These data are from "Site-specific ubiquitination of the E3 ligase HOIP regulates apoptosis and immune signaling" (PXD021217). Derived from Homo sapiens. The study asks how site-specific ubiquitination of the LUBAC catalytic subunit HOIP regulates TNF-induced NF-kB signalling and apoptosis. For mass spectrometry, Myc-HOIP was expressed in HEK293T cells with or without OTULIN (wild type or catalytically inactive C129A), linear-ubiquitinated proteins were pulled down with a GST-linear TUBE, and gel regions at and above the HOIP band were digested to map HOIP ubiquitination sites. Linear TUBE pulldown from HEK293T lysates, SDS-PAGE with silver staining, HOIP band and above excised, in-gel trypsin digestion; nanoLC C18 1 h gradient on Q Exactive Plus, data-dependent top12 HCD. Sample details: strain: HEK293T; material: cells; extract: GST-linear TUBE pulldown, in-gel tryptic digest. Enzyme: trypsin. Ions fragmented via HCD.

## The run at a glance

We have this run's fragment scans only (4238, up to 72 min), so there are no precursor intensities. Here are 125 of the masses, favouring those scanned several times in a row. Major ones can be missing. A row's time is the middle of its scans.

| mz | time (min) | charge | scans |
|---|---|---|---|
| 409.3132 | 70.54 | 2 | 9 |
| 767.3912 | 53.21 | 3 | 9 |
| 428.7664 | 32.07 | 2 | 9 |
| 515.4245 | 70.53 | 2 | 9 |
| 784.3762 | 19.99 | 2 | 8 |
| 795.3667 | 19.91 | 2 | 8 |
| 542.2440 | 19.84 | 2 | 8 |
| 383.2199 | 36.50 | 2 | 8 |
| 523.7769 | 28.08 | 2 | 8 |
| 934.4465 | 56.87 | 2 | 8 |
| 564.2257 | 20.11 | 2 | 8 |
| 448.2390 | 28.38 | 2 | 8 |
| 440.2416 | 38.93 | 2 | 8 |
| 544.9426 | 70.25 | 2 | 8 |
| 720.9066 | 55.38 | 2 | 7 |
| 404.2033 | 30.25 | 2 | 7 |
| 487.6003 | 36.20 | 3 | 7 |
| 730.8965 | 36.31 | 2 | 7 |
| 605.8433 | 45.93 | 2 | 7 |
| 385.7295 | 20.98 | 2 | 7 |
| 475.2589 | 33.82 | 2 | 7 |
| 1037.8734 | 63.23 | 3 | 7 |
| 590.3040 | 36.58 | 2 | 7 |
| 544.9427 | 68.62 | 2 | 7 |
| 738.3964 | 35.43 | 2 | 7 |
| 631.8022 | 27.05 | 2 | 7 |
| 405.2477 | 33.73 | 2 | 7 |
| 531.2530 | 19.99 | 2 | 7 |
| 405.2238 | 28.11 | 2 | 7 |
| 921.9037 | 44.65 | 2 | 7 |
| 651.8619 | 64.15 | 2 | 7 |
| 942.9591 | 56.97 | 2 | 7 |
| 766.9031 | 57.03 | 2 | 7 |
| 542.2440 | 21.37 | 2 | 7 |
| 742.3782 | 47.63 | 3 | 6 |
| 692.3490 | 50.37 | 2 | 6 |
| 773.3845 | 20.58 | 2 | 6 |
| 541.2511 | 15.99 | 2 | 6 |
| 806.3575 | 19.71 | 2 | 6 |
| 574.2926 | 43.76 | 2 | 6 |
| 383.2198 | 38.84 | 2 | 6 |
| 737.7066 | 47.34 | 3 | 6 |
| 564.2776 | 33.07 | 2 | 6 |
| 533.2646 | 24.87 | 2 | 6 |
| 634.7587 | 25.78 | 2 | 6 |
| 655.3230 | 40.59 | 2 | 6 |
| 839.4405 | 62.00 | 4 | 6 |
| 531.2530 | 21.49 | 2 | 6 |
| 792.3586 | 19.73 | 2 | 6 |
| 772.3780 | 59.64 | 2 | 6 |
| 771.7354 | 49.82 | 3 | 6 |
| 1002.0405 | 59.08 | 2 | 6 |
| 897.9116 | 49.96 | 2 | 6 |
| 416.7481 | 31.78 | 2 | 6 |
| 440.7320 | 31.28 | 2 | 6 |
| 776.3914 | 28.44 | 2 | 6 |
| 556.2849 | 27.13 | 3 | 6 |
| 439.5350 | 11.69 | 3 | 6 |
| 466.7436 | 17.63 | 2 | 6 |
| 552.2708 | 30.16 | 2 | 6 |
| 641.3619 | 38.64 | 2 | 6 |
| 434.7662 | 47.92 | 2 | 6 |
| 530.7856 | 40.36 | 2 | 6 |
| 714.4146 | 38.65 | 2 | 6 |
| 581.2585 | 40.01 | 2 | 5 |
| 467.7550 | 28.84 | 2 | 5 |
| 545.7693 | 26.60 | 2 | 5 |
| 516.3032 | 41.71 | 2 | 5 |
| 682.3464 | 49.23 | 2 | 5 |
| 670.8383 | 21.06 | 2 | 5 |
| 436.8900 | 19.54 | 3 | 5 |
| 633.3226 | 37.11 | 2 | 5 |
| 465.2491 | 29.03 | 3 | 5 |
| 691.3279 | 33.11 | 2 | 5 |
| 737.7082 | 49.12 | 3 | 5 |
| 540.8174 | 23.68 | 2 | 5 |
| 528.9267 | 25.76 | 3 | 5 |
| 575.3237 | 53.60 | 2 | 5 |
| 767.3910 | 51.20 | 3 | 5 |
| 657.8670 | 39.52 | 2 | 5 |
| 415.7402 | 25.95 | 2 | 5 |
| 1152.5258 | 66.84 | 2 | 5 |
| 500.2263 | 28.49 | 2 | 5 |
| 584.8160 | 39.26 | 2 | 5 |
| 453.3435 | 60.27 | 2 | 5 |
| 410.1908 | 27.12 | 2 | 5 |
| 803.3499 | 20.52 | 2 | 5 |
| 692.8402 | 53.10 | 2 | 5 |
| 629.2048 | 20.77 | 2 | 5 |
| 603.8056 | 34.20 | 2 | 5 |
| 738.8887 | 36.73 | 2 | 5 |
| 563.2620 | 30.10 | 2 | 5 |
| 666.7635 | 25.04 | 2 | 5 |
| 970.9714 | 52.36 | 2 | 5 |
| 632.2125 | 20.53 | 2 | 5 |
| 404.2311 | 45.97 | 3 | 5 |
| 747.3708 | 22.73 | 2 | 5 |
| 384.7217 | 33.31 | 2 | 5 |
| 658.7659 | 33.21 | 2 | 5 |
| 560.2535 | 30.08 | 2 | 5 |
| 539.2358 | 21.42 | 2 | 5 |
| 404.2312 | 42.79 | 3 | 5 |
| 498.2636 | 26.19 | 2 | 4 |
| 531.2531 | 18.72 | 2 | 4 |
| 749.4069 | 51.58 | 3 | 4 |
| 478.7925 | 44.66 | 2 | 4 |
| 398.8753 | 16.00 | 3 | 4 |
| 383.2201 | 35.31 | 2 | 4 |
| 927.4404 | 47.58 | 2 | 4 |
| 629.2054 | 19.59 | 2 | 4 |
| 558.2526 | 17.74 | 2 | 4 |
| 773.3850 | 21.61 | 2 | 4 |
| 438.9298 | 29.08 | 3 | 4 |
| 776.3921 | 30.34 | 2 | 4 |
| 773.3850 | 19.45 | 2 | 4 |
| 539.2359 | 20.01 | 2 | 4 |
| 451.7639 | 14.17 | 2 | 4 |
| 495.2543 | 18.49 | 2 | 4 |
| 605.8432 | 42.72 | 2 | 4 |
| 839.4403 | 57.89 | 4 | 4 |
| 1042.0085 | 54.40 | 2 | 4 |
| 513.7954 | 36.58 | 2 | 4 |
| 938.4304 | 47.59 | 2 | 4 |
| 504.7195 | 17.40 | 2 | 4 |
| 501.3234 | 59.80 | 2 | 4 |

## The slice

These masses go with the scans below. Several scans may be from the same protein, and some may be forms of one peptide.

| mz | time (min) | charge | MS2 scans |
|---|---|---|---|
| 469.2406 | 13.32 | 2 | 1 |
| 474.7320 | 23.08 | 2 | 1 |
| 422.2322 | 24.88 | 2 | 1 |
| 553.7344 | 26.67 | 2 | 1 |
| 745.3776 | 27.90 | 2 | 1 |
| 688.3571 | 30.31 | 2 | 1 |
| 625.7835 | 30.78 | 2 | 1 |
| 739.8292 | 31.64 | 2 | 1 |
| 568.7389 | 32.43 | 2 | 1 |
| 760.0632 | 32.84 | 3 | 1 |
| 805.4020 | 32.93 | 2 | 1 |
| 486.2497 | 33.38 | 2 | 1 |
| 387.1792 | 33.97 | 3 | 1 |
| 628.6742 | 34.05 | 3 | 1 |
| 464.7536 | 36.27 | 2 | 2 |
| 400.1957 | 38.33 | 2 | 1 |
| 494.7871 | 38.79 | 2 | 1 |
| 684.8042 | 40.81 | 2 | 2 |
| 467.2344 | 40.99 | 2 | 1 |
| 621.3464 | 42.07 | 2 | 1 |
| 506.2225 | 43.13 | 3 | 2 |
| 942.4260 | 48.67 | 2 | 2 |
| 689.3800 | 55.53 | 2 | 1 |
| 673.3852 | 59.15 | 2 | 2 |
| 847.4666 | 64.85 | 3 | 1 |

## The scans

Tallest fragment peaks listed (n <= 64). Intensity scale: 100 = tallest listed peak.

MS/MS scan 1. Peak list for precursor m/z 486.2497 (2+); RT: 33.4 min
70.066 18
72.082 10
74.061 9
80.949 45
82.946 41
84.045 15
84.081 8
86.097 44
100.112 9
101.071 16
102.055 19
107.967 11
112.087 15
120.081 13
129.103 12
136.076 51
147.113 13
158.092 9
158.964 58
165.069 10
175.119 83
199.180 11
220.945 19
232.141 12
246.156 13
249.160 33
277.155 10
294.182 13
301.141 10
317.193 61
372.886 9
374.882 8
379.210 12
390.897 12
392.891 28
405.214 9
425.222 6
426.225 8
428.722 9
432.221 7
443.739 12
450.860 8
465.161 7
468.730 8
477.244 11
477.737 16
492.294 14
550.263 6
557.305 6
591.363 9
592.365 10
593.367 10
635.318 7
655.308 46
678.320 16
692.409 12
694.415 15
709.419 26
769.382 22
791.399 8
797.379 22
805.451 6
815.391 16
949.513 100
Identified fragments:
175.12 y1 +R
246.16 y2 +A
317.19 y3 +A
277.16 b2 +YL
405.21 b3 +Q
655.31 b5 +LD(+21.98)
797.38 b7 +AA
158.09 y1-NH3
550.26 y5-NH3
678.32 y6-NH3
791.40 y7-NH3
249.16 a2
769.38 a7
477.24 precursor-H2O++
477.74 precursor-NH3++
84.05 imm. Q-NH3
86.10 imm. L/I
101.07 imm. Q
112.09 imm. R-NH3
136.08 imm. Y
Matches:
1) YLQLDAAR with a sodium ion in place of a proton (+21.982 Da); the site is not settled | 0.90
Source protein: E3 ubiquitin-protein ligase RNF31 (RNF31, Q96EP0)

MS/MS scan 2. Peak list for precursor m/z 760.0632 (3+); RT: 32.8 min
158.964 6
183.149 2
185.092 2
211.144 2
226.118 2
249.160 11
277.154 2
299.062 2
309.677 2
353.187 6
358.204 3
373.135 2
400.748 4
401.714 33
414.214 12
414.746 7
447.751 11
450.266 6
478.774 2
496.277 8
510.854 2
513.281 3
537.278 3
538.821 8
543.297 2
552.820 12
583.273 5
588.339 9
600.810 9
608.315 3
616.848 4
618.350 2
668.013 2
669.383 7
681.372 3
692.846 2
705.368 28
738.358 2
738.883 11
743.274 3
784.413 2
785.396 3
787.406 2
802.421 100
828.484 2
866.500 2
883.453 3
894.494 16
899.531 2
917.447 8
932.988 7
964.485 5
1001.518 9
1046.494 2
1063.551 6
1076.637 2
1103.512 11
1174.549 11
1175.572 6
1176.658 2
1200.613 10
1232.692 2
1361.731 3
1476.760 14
Identified fragments:
537.28 y4
608.32 y5 +A
705.37 y6 +P
353.19 y6++
802.42 y7 +P
401.71 y7++
917.45 y8 +D
1046.49 y9 +E
1103.51 y10 +G
1174.55 y11 +A
692.85 y13++ +PL
883.45 y16++ +RPQ
932.99 y17++ +V
1001.52 y18++ +H
668.01 y18+++
277.15 b2 +YL
414.21 b3 +H
513.28 b4 +V
669.38 b5 +R
894.49 b7 +PQ
447.75 b7++
496.28 b8++ +P
552.82 b9++ +L
588.34 b10++ +A
1232.69 b11 +G
616.85 b11++
1361.73 b12 +E
681.37 b12++
1476.76 b13 +D
738.88 b13++
787.41 b14++ +P
785.40 y7-NH3
249.16 a2
866.50 a7
183.15 int. PL-CO
211.14 int. PL
226.12 int. PQ
373.14 int. AGED
583.27 int. PLAGED
Matches:
1) YLHVRPQPLAGEDPPAYQAR | 0.99
Source protein: E3 ubiquitin-protein ligase RNF31 (RNF31, Q96EP0)

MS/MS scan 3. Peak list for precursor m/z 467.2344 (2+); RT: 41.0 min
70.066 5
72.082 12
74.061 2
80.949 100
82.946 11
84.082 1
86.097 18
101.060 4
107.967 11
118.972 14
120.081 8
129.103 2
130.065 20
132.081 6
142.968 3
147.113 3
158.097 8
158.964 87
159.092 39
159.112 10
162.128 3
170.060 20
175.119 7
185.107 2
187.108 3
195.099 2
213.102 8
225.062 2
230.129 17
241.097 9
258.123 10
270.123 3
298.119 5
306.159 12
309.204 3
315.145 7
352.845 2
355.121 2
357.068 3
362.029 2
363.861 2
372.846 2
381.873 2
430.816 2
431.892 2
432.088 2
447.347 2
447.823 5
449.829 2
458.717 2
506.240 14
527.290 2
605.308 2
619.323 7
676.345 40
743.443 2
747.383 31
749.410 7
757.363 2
Identified fragments:
175.12 y1 +R
306.16 y2 +M
506.24 y4 +AE
619.32 y5 +L
676.35 y6 +G
747.38 y7 +A
258.12 b2 +WA
315.15 b3 +G
230.13 a2
458.72 precursor-NH3++
86.10 imm. L/I
159.09 imm. W
Matches:
1) WAGLAEMR | 0.99
Source protein: Ubiquitin thioesterase otulin (OTULIN, Q96BN8)

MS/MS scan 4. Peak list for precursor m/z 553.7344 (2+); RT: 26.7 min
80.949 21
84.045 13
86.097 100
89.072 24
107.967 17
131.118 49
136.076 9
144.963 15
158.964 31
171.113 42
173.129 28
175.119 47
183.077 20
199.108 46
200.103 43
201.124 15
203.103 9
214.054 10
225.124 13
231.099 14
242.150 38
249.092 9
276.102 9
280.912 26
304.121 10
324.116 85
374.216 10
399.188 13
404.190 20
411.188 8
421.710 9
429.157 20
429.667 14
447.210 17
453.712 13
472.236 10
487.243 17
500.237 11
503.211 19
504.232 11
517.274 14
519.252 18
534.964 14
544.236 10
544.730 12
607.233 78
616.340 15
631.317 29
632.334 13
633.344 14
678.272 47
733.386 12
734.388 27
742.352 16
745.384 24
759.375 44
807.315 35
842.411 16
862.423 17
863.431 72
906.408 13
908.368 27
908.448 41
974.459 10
Identified fragments:
175.12 y1 +R
324.12 y2 +C[+45.9877]
607.23 y5 +PAD
304.12 y5++
678.27 y6 +A
807.32 y7 +E
908.37 y8 +T
503.21 y9++ +P
199.11 b2 +TP
500.24 b5 +TEA
411.19 b4-H2O
171.11 a2
544.73 precursor-H2O++
399.19 int. PTEA
84.05 imm. E-H2O
Matches:
1) TPTEAPADC[+45.9877]R | 0.90
Source protein: E3 ubiquitin-protein ligase HUWE1 (HUWE1, Q7Z6Z7)
Probable co-eluting peptide: AQYEEIAQR/2 at m/z 554.28, with b2 200.10, y3 374.22, y5 616.34, y6 745.38, y7 908.45

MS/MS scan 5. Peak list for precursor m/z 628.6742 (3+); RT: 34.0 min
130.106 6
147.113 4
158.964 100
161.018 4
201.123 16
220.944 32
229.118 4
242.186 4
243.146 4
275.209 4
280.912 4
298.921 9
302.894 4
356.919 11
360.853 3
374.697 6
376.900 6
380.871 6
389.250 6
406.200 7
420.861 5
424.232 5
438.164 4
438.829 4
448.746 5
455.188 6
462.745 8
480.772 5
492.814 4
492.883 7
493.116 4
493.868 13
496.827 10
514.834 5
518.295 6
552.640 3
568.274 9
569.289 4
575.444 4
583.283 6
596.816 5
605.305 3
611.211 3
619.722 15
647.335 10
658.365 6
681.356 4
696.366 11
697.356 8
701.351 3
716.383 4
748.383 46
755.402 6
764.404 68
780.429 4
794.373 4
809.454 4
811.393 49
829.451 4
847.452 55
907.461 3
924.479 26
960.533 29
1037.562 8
Identified fragments:
147.11 y1 +K
275.21 y2 +K
389.25 y3 +N
518.30 y4 +E
647.34 y5 +E
748.38 y6 +T
374.70 y6++
847.45 y7 +V
424.23 y7++
960.53 y8 +L
480.77 y8++
658.37 y12++
764.40 y14++ +PN(+0.98)
552.64 y15+++ +K
229.12 b2 +DL
569.29 b5 +KPN(+0.98)
697.36 b7 +GA
811.39 b8 +N
406.20 b8++
924.48 b9 +I
462.75 b9++
1037.56 b10 +L
755.40 y14-H2O++
794.37 b8-NH3
201.12 a2
242.19 int. LK
243.15 int. NK
455.19 int. PN(+0.98)GAN
568.27 int. PN(+0.98)GANI
Matches:
1) DLKPN(+0.98)GANILVTEENKK | 0.98
Source protein: E3 ubiquitin-protein ligase HUWE1 (HUWE1, Q7Z6Z7)

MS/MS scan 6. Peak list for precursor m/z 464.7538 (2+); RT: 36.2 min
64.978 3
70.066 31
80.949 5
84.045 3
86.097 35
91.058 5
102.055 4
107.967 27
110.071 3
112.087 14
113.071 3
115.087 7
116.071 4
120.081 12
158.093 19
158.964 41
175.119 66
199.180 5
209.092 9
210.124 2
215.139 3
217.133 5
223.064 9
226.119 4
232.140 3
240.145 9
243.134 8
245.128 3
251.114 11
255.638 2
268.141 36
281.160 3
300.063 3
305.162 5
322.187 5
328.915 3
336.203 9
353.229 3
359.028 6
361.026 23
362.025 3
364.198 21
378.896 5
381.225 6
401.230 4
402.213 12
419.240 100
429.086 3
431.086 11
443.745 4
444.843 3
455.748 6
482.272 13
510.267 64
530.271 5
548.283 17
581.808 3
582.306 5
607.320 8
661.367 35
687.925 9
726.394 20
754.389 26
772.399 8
Identified fragments:
175.12 y1 +R
322.19 y2 +F
419.24 y3 +P
548.28 y4 +E
661.37 y5 +L
268.14 b2 +(-17.03)-QR
381.23 b3 +L
510.27 b4 +E
255.64 b4++
607.32 b5 +P
754.39 b6 +F
158.09 y1-NH3
305.16 y2-NH3
401.23 y3-H2O
402.21 y3-NH3
530.27 y4-H2O
251.11 b2-NH3
364.20 b3-NH3
84.05 a1
240.15 a2
353.23 a3
482.27 a4
726.39 a6
455.75 precursor-H2O++
215.14 int. LE-CO
217.13 int. PF-CO
243.13 int. LE
245.13 int. PF
70.07 imm. P
86.10 imm. L/I
102.06 imm. E
112.09 imm. R-NH3
120.08 imm. F
Matches:
1) (-17.03)-QRLEPFR | 0.99
Source protein: E3 ubiquitin-protein ligase RNF31 (RNF31, Q96EP0)

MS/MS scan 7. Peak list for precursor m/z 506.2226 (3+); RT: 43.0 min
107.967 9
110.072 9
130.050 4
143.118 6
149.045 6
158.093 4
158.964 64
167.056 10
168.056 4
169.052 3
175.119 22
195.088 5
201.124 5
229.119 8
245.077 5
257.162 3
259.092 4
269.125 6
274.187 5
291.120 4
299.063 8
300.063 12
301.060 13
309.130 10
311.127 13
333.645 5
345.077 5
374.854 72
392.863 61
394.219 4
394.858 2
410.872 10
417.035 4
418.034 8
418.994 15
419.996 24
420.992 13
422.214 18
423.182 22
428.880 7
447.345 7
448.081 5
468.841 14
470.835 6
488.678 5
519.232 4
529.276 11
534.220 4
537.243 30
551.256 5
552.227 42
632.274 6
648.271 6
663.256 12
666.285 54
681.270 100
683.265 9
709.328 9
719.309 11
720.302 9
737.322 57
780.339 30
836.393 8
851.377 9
Identified fragments:
175.12 y1 +R
274.19 y2 +V
423.18 y3 +C[+45.9877]
552.23 y4 +E
681.27 y5 +E
780.34 y6 +V
851.38 y7 +A
195.09 b2 +HG
309.13 b3 +N
422.21 b4 +L
537.24 b5 +D
269.13 b5++
666.29 b6 +E
333.65 b6++
737.32 b7 +A
836.39 b8 +V
158.09 y1-NH3
257.16 y2-NH3
534.22 y4-H2O
663.26 y5-H2O
291.12 b3-H2O
519.23 b5-H2O
648.27 b6-H2O
719.31 b7-H2O
720.30 b7-NH3
394.22 a4
709.33 a7
201.12 int. LD-CO
229.12 int. LD
245.08 int. DE
259.09 int. EE
110.07 imm. H
Matches:
1) HGNLDEAVEEC[+45.9877]VR | 0.90
Source protein: E3 ubiquitin-protein ligase RNF31 (RNF31, Q96EP0)

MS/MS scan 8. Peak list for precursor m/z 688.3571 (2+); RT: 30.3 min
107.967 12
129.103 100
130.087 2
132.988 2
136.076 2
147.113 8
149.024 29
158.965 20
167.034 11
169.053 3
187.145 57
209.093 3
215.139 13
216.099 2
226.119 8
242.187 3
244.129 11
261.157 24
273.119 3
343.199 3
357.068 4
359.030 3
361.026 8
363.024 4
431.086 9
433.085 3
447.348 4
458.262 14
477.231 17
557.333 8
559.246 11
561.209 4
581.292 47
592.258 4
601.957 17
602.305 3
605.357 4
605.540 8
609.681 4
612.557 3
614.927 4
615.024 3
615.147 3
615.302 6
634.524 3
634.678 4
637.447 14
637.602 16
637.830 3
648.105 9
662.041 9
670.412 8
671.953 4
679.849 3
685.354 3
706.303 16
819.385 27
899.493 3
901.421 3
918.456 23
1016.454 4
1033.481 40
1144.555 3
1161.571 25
Identified fragments:
147.11 y1 +K
261.16 y2 +N
477.23 y4 +SE
592.26 y5 +D
706.30 y6 +N
819.39 y7 +L
918.46 y8 +V
1033.48 y9 +D
1161.57 y10 +K
581.29 y10++
637.83 y11++ +L
215.14 b2 +TL
458.26 b4 +KD
557.33 b5 +V
670.41 b6 +L
899.49 b8 +ND
615.30 b11++ +SEN
129.10 y1-H2O
130.09 y1-NH3
244.13 y2-NH3
901.42 y8-NH3
1016.45 y9-NH3
1144.56 y10-NH3
187.15 a2
679.85 precursor-NH3++
242.19 int. LK
343.20 int. KDV
Matches:
1) TLKDVLNDSENK | 0.99
Source protein: Utrophin (UTRN, P46939)

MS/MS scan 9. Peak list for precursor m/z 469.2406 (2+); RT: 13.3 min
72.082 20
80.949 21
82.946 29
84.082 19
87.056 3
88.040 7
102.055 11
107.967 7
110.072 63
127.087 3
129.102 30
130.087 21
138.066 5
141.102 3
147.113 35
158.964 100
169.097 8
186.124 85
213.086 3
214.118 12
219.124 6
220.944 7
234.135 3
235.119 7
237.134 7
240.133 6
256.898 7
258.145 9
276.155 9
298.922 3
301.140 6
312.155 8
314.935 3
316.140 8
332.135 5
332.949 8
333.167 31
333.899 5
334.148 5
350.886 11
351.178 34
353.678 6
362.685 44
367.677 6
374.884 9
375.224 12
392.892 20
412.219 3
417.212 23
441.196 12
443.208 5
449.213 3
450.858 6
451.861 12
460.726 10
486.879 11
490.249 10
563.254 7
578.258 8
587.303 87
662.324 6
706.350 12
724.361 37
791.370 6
Identified fragments:
147.11 y1 +K
276.16 y2 +E
375.22 y3 +V
490.25 y4 +D
587.30 y5 +P
724.36 y6 +H
362.69 y6++
412.22 y7++ +V
214.12 b2 +NV
351.18 b3 +H
563.25 b5 +PD
662.32 b6 +V
791.37 b7 +E
129.10 y1-H2O
130.09 y1-NH3
258.15 y2-H2O
706.35 y6-H2O
353.68 y6-H2O++
333.17 b3-H2O
334.15 b3-NH3
87.06 a1
186.12 a2
460.73 precursor-NH3++
213.09 int. PD
235.12 int. HP
237.13 int. VH
312.16 int. PDV
441.20 int. PDVE
449.21 int. VHPD
72.08 imm. V
84.08 imm. K-NH3
88.04 imm. D
102.06 imm. E
110.07 imm. H
Matches:
1) NVHPDVEK | 0.99
Source protein: Utrophin (UTRN, P46939)

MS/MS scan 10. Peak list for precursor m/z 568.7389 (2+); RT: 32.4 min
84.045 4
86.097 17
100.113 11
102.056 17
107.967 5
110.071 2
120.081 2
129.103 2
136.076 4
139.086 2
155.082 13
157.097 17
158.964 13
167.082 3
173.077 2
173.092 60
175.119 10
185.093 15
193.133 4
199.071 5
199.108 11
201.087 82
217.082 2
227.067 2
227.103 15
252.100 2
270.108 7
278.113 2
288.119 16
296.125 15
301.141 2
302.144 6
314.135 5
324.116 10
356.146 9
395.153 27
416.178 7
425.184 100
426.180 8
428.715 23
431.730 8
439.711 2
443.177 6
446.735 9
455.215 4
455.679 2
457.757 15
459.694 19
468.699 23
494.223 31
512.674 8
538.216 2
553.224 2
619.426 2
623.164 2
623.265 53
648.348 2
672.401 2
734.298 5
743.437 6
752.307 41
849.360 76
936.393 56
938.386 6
Identified fragments:
175.12 y1 +R
324.12 y2 +C[+45.9877]
395.15 y3 +A
494.22 y4 +V
623.27 y5 +E
752.31 y6 +E
849.36 y7 +P
425.18 y7++
936.39 y8 +S
468.70 y8++
201.09 b2 +AE
288.12 b3 +S
734.30 y6-H2O
416.18 y7-H2O++
459.69 y8-H2O++
270.11 b3-H2O
173.09 a2
157.10 int. SP-CO
167.08 int. SP-H2O
185.09 int. SP
199.07 int. ES-H2O
199.11 int. PE-CO
217.08 int. ES
227.10 int. PE
296.13 int. ESP-H2O
314.14 int. ESP
356.15 int. PEE
443.18 int. ESPE
455.22 int. PEEV
84.05 imm. E-H2O
102.06 imm. E
Matches:
1) AESPEEVAC[+45.9877]R | 0.90
Source protein: E3 ubiquitin-protein ligase HUWE1 (HUWE1, Q7Z6Z7)

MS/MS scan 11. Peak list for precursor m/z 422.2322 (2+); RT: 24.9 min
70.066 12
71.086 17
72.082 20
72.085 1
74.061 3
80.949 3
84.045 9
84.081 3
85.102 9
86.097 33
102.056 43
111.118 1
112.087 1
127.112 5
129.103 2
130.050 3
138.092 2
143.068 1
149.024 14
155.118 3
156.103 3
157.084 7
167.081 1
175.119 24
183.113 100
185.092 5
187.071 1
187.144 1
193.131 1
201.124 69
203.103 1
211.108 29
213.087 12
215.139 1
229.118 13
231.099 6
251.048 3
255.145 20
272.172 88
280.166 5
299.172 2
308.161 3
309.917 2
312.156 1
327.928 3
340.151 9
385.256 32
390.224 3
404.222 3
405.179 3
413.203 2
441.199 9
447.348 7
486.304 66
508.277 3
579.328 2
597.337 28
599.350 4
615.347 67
Identified fragments:
175.12 y1 +R
272.17 y2 +P
385.26 y3 +L
486.30 y4 +T
615.35 y5 +E
229.12 b2 +EV
255.15 y2-NH3
597.34 y5-H2O
299.17 y5-H2O++
211.11 b2-H2O
340.15 b3-H2O
441.20 b4-H2O
102.06 a1
201.12 a2
187.14 int. TL-CO
203.10 int. ET-CO
213.09 int. ET-H2O
215.14 int. TL
231.10 int. ET
70.07 imm. P
72.08 imm. V
74.06 imm. T
84.05 imm. E-H2O
86.10 imm. L/I
112.09 imm. R-NH3
Matches:
1) EVETLPR | 0.99
Source protein: Utrophin (UTRN, P46939)

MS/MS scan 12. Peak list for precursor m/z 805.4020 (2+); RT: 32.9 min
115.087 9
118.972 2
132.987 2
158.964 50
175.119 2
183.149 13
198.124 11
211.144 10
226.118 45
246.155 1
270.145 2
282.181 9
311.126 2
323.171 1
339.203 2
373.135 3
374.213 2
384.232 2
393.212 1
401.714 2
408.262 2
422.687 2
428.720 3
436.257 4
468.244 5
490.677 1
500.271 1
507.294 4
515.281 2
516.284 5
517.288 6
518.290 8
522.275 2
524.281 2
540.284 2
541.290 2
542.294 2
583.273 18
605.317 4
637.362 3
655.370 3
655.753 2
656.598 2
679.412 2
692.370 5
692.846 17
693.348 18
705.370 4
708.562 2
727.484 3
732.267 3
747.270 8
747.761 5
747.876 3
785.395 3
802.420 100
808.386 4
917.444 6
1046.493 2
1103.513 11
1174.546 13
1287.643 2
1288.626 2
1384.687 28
Relative to scan 2, the neutral mass is about 668.38 Da lighter. The peaks in common include scan 2's y6, y7, y7++, y8, y9, y10, y11 and y13++. Moved by the same mass: that scan's b7 to 226.12 (b2 here), b12 to 693.35 (b7 here), b13 to 808.39 (b8 here).
Identified fragments:
175.12 y1 +R
246.16 y2 +A
374.21 y3 +Q
705.37 y6 +PAY
802.42 y7 +P
401.71 y7++
917.44 y8 +D
1046.49 y9 +E
1103.51 y10 +G
1174.55 y11 +A
1287.64 y12 +L
1384.69 y13 +P
692.85 y13++
226.12 b2 +PQ
323.17 b3 +P
436.26 b4 +L
507.29 b5 +A
693.35 b7 +GE
808.39 b8 +D
785.40 y7-NH3
747.88 y14-H2O++
198.12 a2
408.26 a4
183.15 int. PL-CO
211.14 int. PL
282.18 int. PLA
339.20 int. QPL
373.14 int. AGED
468.24 int. PLAGE
583.27 int. PLAGED
Matches:
1) PQPLAGEDPPAYQAR | 0.99
Source protein: E3 ubiquitin-protein ligase RNF31 (RNF31, Q96EP0)

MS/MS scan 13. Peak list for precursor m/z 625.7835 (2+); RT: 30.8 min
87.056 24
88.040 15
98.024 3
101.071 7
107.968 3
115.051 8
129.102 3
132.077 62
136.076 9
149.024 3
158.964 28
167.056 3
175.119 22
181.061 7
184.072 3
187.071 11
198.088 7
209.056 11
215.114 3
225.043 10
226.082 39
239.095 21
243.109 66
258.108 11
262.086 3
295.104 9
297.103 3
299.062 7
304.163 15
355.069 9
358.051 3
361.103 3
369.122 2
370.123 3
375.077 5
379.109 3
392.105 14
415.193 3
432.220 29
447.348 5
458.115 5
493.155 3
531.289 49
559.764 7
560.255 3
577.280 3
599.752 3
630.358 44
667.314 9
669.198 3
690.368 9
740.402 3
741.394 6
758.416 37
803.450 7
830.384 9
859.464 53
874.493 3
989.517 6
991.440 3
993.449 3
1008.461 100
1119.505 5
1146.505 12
Identified fragments:
175.12 y1 +R
304.16 y2 +E
432.22 y3 +Q
531.29 y4 +V
630.36 y5 +V
758.42 y6 +Q
859.46 y7 +T
1008.46 y8 +C[+45.9877]
243.11 b2 +NQ
392.11 b3 +C[+45.9877]
493.16 b4 +T
415.19 y3-NH3
740.40 y6-H2O
741.39 y6-NH3
991.44 y8-NH3
559.76 y9-H2O++
560.26 y9-NH3++
226.08 b2-NH3
375.08 b3-NH3
87.06 a1
215.11 a2
258.11 int. QE
361.10 int. QC[+45.9877]T-H2O
379.11 int. QC[+45.9877]T
101.07 imm. Q
Matches:
1) NQC[+45.9877]TQVVQER | 0.90
Source protein: Desmoplakin (DSP, P15924)

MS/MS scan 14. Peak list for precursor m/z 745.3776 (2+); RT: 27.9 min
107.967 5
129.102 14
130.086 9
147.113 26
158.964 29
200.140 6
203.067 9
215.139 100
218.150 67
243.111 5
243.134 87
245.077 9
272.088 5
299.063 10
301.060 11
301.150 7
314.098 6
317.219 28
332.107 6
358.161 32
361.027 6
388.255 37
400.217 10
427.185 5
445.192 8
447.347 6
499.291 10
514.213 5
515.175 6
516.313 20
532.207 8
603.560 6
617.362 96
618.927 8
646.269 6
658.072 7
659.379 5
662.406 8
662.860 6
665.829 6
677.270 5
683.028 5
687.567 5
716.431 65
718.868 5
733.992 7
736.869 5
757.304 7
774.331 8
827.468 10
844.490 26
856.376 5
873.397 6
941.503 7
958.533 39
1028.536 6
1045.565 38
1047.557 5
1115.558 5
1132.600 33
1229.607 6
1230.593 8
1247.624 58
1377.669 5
Identified fragments:
147.11 y1 +K
218.15 y2 +A
317.22 y3 +V
388.26 y4 +A
516.31 y5 +Q
617.36 y6 +T
716.43 y7 +V
844.49 y8 +Q
958.53 y9 +N
1045.57 y10 +S
1132.60 y11 +S
1247.62 y12 +D
243.13 b2 +LE
358.16 b3 +D
445.19 b4 +S
646.27 b6 +SN
774.33 b7 +Q
873.40 b8 +V
129.10 y1-H2O
130.09 y1-NH3
200.14 y2-H2O
499.29 y5-NH3
827.47 y8-NH3
941.50 y9-NH3
1028.54 y10-NH3
1229.61 y12-H2O
1230.59 y12-NH3
427.19 b4-H2O
514.21 b5-H2O
757.30 b7-NH3
856.38 b8-NH3
215.14 a2
736.87 precursor-NH3++
203.07 int. DS
243.11 int. NQ
245.08 int. ED
301.15 int. TQA
314.10 int. EDS-H2O
332.11 int. EDS
400.22 int. VTQA
Matches:
1) LEDSSNQVTQAVAK | 0.99
Source protein: Utrophin (UTRN, P46939)

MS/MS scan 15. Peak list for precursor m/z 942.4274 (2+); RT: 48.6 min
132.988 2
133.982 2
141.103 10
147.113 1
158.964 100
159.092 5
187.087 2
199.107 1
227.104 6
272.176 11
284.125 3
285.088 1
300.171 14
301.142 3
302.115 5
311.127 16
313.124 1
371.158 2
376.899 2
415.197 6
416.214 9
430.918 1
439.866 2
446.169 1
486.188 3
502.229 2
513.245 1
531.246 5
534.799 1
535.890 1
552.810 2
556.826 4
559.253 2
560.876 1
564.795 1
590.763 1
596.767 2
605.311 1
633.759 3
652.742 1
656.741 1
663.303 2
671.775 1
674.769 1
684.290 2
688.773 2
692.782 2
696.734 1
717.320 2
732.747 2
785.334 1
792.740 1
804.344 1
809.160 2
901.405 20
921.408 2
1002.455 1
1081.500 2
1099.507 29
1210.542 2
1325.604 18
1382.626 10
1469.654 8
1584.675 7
Identified fragments:
147.11 y1 +K
416.21 y4 +GPD
531.25 y5 +D
717.32 y6 +W
804.34 y7 +S
901.41 y8 +P
1002.46 y9 +T
1099.51 y10 +P
1325.60 y12 +PE
663.30 y12++
1382.63 y13 +G
1469.65 y14 +S
1584.68 y15 +D
300.17 b2 +LW
415.20 b3 +D
502.23 b4 +S
559.25 b5 +G
1081.50 y10-H2O
1210.54 y11-H2O
272.18 a2
199.11 int. PT
227.10 int. PE
284.13 int. GPE
302.12 int. WD
371.16 int. SGPE
446.17 int. WDSG
159.09 imm. W
Matches:
1) LWDSGPEPTPSWDGPDK | 0.99
Source protein: E3 ubiquitin-protein ligase RNF31 (RNF31, Q96EP0)

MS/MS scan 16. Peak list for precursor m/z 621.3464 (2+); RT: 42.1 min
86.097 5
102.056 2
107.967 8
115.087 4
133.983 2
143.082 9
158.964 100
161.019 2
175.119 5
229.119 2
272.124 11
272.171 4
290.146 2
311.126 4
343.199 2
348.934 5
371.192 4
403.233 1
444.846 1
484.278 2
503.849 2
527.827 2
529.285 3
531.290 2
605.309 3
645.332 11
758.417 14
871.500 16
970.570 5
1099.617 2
Identified fragments:
175.12 y1 +R
290.15 y2 +D
403.23 y3 +L
531.29 y4 +Q
645.33 y5 +N
758.42 y6 +I
871.50 y7 +L
970.57 y8 +V
1099.62 y9 +E
143.08 b2 +AA
272.12 b3 +E
371.19 b4 +V
484.28 b5 +L
115.09 a2
343.20 a4
86.10 imm. L/I
102.06 imm. E
Matches:
1) AAEVLINQLDR | 0.99
Source protein: Cytoplasmic dynein 2 heavy chain 1 (DYNC2H1, Q8NCM8)

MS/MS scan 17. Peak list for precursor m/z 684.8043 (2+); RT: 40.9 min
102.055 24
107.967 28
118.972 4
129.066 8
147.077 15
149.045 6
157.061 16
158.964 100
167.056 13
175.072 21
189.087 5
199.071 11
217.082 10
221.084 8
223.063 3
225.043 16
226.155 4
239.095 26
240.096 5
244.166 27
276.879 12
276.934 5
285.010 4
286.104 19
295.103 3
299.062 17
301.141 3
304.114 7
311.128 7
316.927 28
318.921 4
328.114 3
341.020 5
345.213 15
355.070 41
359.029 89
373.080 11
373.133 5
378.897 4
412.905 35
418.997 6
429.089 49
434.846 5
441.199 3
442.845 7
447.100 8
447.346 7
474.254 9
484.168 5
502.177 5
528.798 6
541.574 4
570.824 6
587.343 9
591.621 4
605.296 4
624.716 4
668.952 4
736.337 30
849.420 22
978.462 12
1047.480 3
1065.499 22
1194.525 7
Identified fragments:
244.17 y2 +PK
345.21 y3 +T
474.25 y4 +E
587.34 y5 +I
736.34 y6 +C[+45.9877]
849.42 y7 +L
978.46 y8 +E
1065.50 y9 +S
1194.53 y10 +E
175.07 b2 +SS
304.11 b3 +E
226.16 y2-H2O
1047.48 y9-H2O
157.06 b2-H2O
286.10 b3-H2O
373.13 b4-H2O
502.18 b5-H2O
147.08 a2
102.06 imm. E
Matches:
1) SSESELC[+45.9877]IETPK | 0.90
Source protein: E3 ubiquitin-protein ligase HUWE1 (HUWE1, Q7Z6Z7)

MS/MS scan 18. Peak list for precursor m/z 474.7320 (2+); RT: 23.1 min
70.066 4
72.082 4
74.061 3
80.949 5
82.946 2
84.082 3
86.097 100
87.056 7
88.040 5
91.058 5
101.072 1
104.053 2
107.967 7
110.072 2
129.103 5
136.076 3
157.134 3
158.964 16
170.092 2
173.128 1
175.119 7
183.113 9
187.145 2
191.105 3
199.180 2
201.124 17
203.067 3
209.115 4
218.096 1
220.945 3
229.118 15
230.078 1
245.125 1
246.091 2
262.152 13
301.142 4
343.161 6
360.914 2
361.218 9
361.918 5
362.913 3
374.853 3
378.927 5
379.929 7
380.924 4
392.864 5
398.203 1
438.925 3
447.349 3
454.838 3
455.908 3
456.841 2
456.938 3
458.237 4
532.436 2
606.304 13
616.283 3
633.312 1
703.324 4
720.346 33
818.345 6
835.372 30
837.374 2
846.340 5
Identified fragments:
175.12 y1 +R
262.15 y2 +S
361.22 y3 +V
606.30 y5 +MN
720.35 y6 +N
835.37 y7 +D
229.12 b2 +LD
343.16 b3 +N
245.13 y2-NH3
458.24 y4-NH3
703.32 y6-NH3
818.35 y7-NH3
201.12 a2
218.10 int. NM-CO
230.08 int. DN
246.09 int. NM
72.08 imm. V
86.10 imm. L/I
87.06 imm. N
88.04 imm. D
104.05 imm. M
Matches:
1) LDNMNVSR | 0.99
Source protein: E3 ubiquitin-protein ligase HUWE1 (HUWE1, Q7Z6Z7)

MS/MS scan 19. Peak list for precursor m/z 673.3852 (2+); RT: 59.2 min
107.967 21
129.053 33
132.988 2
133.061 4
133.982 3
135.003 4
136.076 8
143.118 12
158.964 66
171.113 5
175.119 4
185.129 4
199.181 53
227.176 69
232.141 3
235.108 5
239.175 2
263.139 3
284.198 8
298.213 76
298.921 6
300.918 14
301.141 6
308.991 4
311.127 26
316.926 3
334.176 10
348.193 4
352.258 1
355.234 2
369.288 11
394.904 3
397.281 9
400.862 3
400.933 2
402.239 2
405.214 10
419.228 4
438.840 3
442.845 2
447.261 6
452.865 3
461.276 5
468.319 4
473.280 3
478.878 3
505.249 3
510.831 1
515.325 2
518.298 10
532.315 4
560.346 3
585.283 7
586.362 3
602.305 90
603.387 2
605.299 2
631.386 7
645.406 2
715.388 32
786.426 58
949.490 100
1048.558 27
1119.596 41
Identified fragments:
175.12 y1 +R
232.14 y2 +G
505.25 y4 +SW
602.31 y5 +P
715.39 y6 +L
786.43 y7 +A
949.49 y8 +Y
1048.56 y9 +V
1119.60 y10 +A
227.18 b2 +LL
298.21 b3 +A
397.28 b4 +V
560.35 b5 +Y
631.39 b6 +A
585.28 y5-NH3
199.18 a2
369.29 a4
603.39 a6
143.12 int. AV-CO
171.11 int. AV
185.13 int. LA
235.11 int. YA
263.14 int. VY
284.20 int. LAV
334.18 int. AVY
348.19 int. YAL
405.21 int. AVYA
447.26 int. LAVY
136.08 imm. Y
Matches:
1) LLAVYALPSWGR | 0.99
Source protein: E3 ubiquitin-protein ligase RNF31 (RNF31, Q96EP0)

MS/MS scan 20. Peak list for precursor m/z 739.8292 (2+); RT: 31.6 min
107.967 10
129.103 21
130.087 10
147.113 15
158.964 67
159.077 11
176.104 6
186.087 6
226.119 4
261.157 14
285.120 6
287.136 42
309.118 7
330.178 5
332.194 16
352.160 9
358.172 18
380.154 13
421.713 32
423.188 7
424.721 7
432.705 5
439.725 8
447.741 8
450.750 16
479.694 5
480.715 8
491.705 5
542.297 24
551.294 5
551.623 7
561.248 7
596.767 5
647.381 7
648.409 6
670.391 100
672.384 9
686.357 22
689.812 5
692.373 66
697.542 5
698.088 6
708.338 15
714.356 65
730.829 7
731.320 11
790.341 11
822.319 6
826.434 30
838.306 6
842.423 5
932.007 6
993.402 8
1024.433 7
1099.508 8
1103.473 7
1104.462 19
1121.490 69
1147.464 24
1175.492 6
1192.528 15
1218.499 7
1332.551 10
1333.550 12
Identified fragments:
147.11 y1 +K
261.16 y2 +N
332.19 y3 +A
1024.43 y9
1121.49 y10 +P
561.25 y10++
1192.53 y11 +A
596.77 y11++
159.08 b2 +TG
287.14 b3 +Q
358.17 b4 +A
1147.46 b11
1218.50 b12 +A
1332.55 b13 +N
129.10 y1-H2O
130.09 y1-NH3
1103.47 y10-H2O
1104.46 y10-NH3
1175.49 y11-NH3
330.18 a4
730.83 precursor-H2O++
731.32 precursor-NH3++
226.12 int. APG
1333.55 b13 isotope
Matches:
1) TGQAPGFSYTDANK + a sodium ion in place of a proton (+21.982 Da) (site open) | 0.90
Source protein: Cytochrome c (CYCS, P62894, Bos taurus), a common contaminant

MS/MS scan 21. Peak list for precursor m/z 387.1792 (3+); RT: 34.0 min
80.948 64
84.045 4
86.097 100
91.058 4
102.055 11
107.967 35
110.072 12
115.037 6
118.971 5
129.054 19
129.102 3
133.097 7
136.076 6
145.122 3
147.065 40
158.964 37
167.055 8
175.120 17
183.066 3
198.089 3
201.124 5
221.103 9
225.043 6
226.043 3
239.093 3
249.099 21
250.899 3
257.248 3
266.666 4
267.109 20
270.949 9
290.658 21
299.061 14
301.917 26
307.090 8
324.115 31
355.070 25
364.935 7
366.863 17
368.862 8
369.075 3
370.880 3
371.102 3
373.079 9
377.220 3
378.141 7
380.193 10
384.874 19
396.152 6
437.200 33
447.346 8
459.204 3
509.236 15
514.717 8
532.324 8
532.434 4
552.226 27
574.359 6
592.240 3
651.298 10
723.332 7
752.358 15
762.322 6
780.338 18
Identified fragments:
175.12 y1 +R
324.12 y2 +C[+45.9877]
437.20 y3 +L
552.23 y4 +D
651.30 y5 +V
780.34 y6 +E
459.20 y7++ +H
380.19 b3 +LEH
509.24 b4 +E
723.33 b6 +VD
307.09 y2-NH3
762.32 y6-H2O
514.72 y8-H2O++
378.14 int. EHE-H2O
396.15 int. EHE
84.05 imm. E-H2O
86.10 imm. L/I
102.06 imm. E
110.07 imm. H
Matches:
1) LEHEVDLC[+45.9877]R | 0.90
Source protein: E3 ubiquitin-protein ligase HUWE1 (HUWE1, Q7Z6Z7)

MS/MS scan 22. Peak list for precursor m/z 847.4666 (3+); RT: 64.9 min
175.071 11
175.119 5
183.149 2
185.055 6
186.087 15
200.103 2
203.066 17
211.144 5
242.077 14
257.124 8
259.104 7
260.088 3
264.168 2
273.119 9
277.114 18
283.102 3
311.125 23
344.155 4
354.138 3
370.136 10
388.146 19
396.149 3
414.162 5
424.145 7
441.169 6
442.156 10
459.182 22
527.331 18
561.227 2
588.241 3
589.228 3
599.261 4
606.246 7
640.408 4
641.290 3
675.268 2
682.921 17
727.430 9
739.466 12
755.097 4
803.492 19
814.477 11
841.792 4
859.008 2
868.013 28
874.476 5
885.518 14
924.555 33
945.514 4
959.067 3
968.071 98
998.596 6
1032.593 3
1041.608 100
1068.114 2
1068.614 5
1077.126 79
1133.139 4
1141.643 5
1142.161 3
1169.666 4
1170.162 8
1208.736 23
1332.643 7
Identified fragments:
175.12 y1 +R
527.33 y5
264.17 y5++
640.41 y6 +L
814.48 y8 +SS
885.52 y9 +A
998.60 y10 +L
1208.74 y12 +PL
682.92 y13++ +R
739.47 y14++ +L
803.49 y15++ +Q
868.01 y16++ +E
924.56 y17++ +L
968.07 y18++ +S
1041.61 y19++ +F
1077.13 y20++ +A
1169.67 y22++ +GQ
203.07 b2 +DS
260.09 b3 +G
388.15 b4 +Q
459.18 b5 +A
606.25 b6 +F
1332.64 b12
859.01 y16-H2O++
959.07 y18-H2O++
1032.59 y19-H2O++
1068.11 y20-H2O++
1068.61 y20-NH3++
185.06 b2-H2O
242.08 b3-H2O
370.14 b4-H2O
441.17 b5-H2O
442.16 b5-NH3
588.24 b6-H2O
589.23 b6-NH3
675.27 b7-H2O
175.07 a2
841.79 precursor-NH3+++
183.15 int. PL-CO
186.09 int. GQ
200.10 int. QA
211.14 int. PL
257.12 int. GQA
273.12 int. SGQ
344.16 int. SGQA
1170.16 y22++ isotope
Matches:
1) DSGQAFSLEQLRPLLASSLPLAAR | 0.99
Source protein: E3 ubiquitin-protein ligase RNF31 (RNF31, Q96EP0)

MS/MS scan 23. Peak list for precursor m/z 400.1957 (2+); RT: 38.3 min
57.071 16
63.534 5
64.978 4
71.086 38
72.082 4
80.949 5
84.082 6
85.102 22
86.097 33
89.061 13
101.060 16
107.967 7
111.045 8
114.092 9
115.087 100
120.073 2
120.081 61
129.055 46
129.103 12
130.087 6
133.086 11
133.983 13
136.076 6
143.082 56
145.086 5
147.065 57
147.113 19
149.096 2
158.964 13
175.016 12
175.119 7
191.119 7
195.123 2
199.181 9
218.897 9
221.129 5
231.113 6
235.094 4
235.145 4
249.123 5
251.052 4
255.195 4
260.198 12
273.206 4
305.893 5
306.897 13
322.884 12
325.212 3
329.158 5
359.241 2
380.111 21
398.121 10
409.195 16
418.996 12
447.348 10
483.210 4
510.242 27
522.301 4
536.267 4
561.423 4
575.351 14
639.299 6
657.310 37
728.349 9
Identified fragments:
147.11 y1 +K
260.20 y2 +I
409.20 y3 +C[+45.9877]
510.24 y4 +T
657.31 y5 +F
329.16 y5++
728.35 y6 +A
143.08 b2 +AA
129.10 y1-H2O
130.09 y1-NH3
639.30 y5-H2O
115.09 a2
221.13 int. FT-CO
231.11 int. FT-H2O
249.12 int. FT
251.05 int. TC[+45.9877]
380.11 int. FTC[+45.9877]-H2O
398.12 int. FTC[+45.9877]
84.08 imm. K-NH3
86.10 imm. L/I
120.08 imm. F
Matches:
1) AAFTC[+45.9877]IK | 0.90
Source protein: E3 ubiquitin-protein ligase HUWE1 (HUWE1, Q7Z6Z7)

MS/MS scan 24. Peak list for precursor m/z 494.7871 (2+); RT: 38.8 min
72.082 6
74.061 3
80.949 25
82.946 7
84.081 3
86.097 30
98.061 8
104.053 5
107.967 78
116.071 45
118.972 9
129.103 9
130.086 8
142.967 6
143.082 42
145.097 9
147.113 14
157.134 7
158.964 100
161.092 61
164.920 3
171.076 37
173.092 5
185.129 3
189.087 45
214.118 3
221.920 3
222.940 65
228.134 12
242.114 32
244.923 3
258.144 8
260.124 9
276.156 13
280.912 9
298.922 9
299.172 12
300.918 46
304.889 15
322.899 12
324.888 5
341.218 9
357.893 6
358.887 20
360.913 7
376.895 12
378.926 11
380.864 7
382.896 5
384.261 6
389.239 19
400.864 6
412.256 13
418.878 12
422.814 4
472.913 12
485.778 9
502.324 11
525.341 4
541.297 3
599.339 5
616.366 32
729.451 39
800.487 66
Identified fragments:
147.11 y1 +K
276.16 y2 +E
389.24 y3 +L
502.32 y4 +I
616.37 y5 +N
729.45 y6 +L
800.49 y7 +A
189.09 b2 +ST
260.12 b3 +A
129.10 y1-H2O
130.09 y1-NH3
258.14 y2-H2O
599.34 y5-NH3
171.08 b2-H2O
242.11 b3-H2O
161.09 a2
485.78 precursor-H2O++
299.17 int. ALN
341.22 int. LNI
412.26 int. ALNI
74.06 imm. T
84.08 imm. K-NH3
86.10 imm. L/I
Matches:
1) STALNILEK | 0.99
Source protein: E3 ubiquitin-protein ligase RNF31 (RNF31, Q96EP0)

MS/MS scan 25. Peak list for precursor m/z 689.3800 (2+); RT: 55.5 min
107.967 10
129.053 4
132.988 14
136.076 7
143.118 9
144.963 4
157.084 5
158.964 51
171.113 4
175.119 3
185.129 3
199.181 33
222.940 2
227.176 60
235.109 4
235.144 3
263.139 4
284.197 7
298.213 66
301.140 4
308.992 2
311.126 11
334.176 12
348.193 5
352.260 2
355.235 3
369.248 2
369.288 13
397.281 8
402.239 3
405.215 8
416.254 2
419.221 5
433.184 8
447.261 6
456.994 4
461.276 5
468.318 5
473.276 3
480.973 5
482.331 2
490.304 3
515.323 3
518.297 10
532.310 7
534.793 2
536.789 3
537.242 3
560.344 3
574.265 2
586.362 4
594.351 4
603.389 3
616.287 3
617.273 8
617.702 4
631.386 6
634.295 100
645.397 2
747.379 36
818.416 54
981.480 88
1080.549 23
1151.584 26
Compared with scan 19, this peptide measures about 31.99 Da heavier. The peaks in common include that scan's b2, b3, b4, b5, b6 and y1. Moved by the same mass: scan 19's y4 to 537.24, y5 to 634.30, y6 to 747.38, y7 to 818.42, y8 to 981.48.
Identified fragments:
175.12 y1 +R
537.24 y4 +SW(+31.99)G
634.30 y5 +P
747.38 y6 +L
818.42 y7 +A
981.48 y8 +Y
1080.55 y9 +V
1151.58 y10 +A
227.18 b2 +LL
298.21 b3 +A
397.28 b4 +V
560.34 b5 +Y
631.39 b6 +A
433.18 y3-NH3
616.29 y5-H2O
617.27 y5-NH3
199.18 a2
369.29 a4
603.39 a6
143.12 int. AV-CO
171.11 int. AV
185.13 int. LA
235.11 int. YA
235.14 int. VY-CO
263.14 int. VY
284.20 int. LAV
334.18 int. AVY
348.19 int. YAL
405.22 int. AVYA
447.26 int. LAVY
136.08 imm. Y
Matches:
1) LLAVYALPSW(+31.99)GR | 0.85
Source protein: E3 ubiquitin-protein ligase RNF31 (RNF31, Q96EP0)

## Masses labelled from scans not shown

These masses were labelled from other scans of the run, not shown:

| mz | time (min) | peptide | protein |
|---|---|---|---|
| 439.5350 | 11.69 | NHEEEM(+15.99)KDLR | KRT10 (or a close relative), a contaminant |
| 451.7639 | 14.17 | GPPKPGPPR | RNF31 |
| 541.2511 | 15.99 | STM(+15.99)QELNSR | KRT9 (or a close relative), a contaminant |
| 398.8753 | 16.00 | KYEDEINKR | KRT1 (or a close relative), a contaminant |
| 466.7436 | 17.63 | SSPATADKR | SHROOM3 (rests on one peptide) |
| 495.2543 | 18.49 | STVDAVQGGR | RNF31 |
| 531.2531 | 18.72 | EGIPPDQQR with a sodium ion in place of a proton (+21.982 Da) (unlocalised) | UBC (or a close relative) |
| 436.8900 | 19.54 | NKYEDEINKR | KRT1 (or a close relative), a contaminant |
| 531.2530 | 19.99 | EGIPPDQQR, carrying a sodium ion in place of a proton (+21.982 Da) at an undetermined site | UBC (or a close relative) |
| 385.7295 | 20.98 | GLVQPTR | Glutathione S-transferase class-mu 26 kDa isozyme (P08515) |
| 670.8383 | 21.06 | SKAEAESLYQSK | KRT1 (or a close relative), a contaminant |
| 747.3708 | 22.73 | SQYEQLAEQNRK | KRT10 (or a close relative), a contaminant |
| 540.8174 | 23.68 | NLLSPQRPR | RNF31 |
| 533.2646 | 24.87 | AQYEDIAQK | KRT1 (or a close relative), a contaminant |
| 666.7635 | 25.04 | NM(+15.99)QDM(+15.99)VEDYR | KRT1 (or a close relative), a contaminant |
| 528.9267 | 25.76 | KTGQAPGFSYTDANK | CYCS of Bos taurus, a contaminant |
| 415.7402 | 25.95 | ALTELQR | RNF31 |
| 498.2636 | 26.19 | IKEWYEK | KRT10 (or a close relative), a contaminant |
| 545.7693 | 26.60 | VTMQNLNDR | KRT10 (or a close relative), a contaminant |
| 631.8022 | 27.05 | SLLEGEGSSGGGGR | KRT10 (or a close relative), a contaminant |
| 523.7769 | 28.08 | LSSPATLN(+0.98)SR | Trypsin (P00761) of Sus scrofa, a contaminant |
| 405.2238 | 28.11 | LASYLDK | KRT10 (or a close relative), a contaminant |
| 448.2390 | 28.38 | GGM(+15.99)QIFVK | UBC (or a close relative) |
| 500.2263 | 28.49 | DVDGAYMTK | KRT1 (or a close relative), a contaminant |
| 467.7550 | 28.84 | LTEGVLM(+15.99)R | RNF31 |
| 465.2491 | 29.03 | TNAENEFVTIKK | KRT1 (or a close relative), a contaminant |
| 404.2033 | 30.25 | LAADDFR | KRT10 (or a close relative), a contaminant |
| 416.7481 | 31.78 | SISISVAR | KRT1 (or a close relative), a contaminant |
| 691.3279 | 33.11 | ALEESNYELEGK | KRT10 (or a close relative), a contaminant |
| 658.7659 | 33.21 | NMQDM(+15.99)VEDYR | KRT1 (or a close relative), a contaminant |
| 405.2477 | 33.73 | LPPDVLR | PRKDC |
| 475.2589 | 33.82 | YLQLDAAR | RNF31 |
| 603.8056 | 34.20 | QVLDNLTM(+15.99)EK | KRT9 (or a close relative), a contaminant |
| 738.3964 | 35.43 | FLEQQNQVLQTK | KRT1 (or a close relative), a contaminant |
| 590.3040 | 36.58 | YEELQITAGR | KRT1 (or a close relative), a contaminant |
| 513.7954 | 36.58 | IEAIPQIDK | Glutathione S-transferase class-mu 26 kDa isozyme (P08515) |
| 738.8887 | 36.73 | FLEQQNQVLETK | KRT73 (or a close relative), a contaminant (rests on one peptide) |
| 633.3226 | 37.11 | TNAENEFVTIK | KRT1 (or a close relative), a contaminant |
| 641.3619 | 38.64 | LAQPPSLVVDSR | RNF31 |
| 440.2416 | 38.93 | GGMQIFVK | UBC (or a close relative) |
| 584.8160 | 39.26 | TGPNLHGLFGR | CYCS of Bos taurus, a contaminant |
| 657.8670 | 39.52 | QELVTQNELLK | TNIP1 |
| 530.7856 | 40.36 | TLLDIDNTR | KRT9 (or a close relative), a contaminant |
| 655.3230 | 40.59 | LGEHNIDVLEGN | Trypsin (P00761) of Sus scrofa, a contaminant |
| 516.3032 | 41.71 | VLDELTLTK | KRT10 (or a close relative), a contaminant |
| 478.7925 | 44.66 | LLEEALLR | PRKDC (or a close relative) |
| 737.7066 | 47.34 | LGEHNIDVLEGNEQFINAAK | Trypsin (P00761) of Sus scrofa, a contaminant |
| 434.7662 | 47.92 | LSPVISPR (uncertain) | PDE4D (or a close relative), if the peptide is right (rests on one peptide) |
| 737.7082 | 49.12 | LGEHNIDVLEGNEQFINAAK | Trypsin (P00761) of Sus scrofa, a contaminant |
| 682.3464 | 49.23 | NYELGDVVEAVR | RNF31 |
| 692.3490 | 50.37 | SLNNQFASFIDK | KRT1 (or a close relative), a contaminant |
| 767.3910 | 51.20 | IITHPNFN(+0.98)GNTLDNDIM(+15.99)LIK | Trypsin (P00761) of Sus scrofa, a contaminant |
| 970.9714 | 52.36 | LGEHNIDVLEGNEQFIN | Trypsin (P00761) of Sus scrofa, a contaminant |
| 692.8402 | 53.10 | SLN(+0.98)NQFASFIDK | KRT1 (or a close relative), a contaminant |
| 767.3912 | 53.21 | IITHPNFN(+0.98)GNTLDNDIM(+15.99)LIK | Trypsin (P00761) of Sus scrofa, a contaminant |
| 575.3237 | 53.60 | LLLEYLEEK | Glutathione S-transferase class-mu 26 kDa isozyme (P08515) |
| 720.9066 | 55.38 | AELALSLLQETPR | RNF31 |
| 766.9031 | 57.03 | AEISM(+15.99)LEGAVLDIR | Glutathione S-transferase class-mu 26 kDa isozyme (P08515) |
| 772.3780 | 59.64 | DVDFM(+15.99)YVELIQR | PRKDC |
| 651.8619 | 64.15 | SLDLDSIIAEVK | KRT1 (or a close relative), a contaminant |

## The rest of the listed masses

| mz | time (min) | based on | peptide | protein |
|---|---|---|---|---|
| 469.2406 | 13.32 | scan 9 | NVHPDVEK | UTRN |
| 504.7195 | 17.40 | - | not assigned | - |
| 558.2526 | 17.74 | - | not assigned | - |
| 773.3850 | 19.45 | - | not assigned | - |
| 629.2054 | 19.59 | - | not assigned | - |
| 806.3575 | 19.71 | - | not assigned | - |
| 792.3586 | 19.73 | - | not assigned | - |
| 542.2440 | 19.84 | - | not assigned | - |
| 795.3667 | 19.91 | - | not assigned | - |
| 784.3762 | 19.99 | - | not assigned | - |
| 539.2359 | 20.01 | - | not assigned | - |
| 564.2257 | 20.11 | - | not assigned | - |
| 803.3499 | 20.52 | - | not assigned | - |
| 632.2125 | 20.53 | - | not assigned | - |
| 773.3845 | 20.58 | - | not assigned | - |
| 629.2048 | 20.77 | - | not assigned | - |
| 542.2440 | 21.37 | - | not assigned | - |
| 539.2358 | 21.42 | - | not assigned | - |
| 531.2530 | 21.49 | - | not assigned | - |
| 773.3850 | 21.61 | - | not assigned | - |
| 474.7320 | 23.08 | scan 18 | LDNMNVSR | HUWE1 |
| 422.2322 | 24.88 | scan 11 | EVETLPR | UTRN |
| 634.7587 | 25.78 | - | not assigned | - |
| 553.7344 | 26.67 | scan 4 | TPTEAPADC[+45.9877]R | HUWE1 |
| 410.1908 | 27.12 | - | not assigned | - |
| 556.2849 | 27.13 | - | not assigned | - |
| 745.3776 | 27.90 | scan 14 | LEDSSNQVTQAVAK | UTRN |
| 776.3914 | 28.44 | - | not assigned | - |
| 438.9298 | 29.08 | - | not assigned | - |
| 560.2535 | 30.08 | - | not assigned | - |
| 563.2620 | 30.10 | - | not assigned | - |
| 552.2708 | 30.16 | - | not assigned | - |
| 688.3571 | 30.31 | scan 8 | TLKDVLNDSENK | UTRN |
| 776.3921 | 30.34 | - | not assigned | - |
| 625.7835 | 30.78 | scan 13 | NQC[+45.9877]TQVVQER | DSP |
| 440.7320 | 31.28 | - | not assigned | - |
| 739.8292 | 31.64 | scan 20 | TGQAPGFSYTDANK, carrying a sodium ion in place of a proton (+21.982 Da) at an undetermined site | CYCS of Bos taurus, a contaminant |
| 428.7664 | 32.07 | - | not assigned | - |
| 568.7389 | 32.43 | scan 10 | AESPEEVAC[+45.9877]R | HUWE1 |
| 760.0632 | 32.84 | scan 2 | YLHVRPQPLAGEDPPAYQAR | RNF31 |
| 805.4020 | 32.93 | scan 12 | PQPLAGEDPPAYQAR | RNF31 |
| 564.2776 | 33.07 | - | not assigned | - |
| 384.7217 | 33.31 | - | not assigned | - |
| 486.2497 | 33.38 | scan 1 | YLQLDAAR + a sodium ion in place of a proton (+21.982 Da) (site open) | RNF31 |
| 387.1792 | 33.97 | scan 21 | LEHEVDLC[+45.9877]R | HUWE1 |
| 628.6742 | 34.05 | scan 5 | DLKPN(+0.98)GANILVTEENKK | HUWE1 |
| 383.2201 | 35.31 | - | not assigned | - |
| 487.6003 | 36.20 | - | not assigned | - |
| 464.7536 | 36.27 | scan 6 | (-17.03)-QRLEPFR | RNF31 |
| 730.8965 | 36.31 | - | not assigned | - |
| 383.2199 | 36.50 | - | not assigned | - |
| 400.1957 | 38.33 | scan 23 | AAFTC[+45.9877]IK | HUWE1 |
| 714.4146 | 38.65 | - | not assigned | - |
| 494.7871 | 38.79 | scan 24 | STALNILEK | RNF31 |
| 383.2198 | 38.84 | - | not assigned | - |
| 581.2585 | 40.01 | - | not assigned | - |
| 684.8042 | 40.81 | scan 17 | SSESELC[+45.9877]IETPK | HUWE1 |
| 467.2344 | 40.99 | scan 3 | WAGLAEMR | OTULIN |
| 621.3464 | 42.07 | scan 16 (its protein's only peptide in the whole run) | AAEVLINQLDR | DYNC2H1 (rests on one peptide) |
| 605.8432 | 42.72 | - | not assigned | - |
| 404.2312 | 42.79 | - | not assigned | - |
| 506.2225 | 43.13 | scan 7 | HGNLDEAVEEC[+45.9877]VR | RNF31 |
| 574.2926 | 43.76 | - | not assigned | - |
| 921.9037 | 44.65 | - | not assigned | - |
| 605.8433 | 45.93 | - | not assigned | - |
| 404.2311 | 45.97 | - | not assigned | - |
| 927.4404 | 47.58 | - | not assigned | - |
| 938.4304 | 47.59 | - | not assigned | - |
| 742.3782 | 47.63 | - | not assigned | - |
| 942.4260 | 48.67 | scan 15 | LWDSGPEPTPSWDGPDK | RNF31 |
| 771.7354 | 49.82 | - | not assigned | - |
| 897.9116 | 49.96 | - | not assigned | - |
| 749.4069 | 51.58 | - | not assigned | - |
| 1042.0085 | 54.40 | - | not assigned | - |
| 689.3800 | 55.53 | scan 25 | LLAVYALPSW(+31.99)GR | RNF31 |
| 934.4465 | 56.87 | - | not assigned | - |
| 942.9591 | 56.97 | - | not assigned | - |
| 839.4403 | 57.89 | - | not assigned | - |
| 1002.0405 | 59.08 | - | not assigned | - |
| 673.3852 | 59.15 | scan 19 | LLAVYALPSWGR | RNF31 |
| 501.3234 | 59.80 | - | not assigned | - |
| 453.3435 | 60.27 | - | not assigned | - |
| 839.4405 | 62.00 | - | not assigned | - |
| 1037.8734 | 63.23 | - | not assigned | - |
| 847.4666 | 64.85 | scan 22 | DSGQAFSLEQLRPLLASSLPLAAR | RNF31 |
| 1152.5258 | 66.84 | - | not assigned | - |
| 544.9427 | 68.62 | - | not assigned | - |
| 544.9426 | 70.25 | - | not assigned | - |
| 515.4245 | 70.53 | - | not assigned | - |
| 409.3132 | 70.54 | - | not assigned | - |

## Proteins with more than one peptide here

- Scans 1, 2, 6, 7, 12, 15, 19, 22, 24 and 25: 9 peptides of E3 ubiquitin-protein ligase RNF31 (RNF31, Q96EP0). These scans cover residues 24-55, 73-81, 562-574, 615-621, 624-640, 647-658 and 1033-1052 of its 1072 residues.
- Scans 4, 5, 10, 17, 18, 21 and 23: 7 peptides of E3 ubiquitin-protein ligase HUWE1 (HUWE1, Q7Z6Z7). These scans cover residues 11-20, 460-468, 1248-1254, 1393-1402, 3233-3244, 3395-3402 and 4188-4204 of its 4374 residues.
- Scans 8, 9, 11 and 14: 4 peptides of Utrophin (UTRN, P46939). These scans cover residues 265-271, 628-641, 918-929 and 977-984 of its 3433 residues.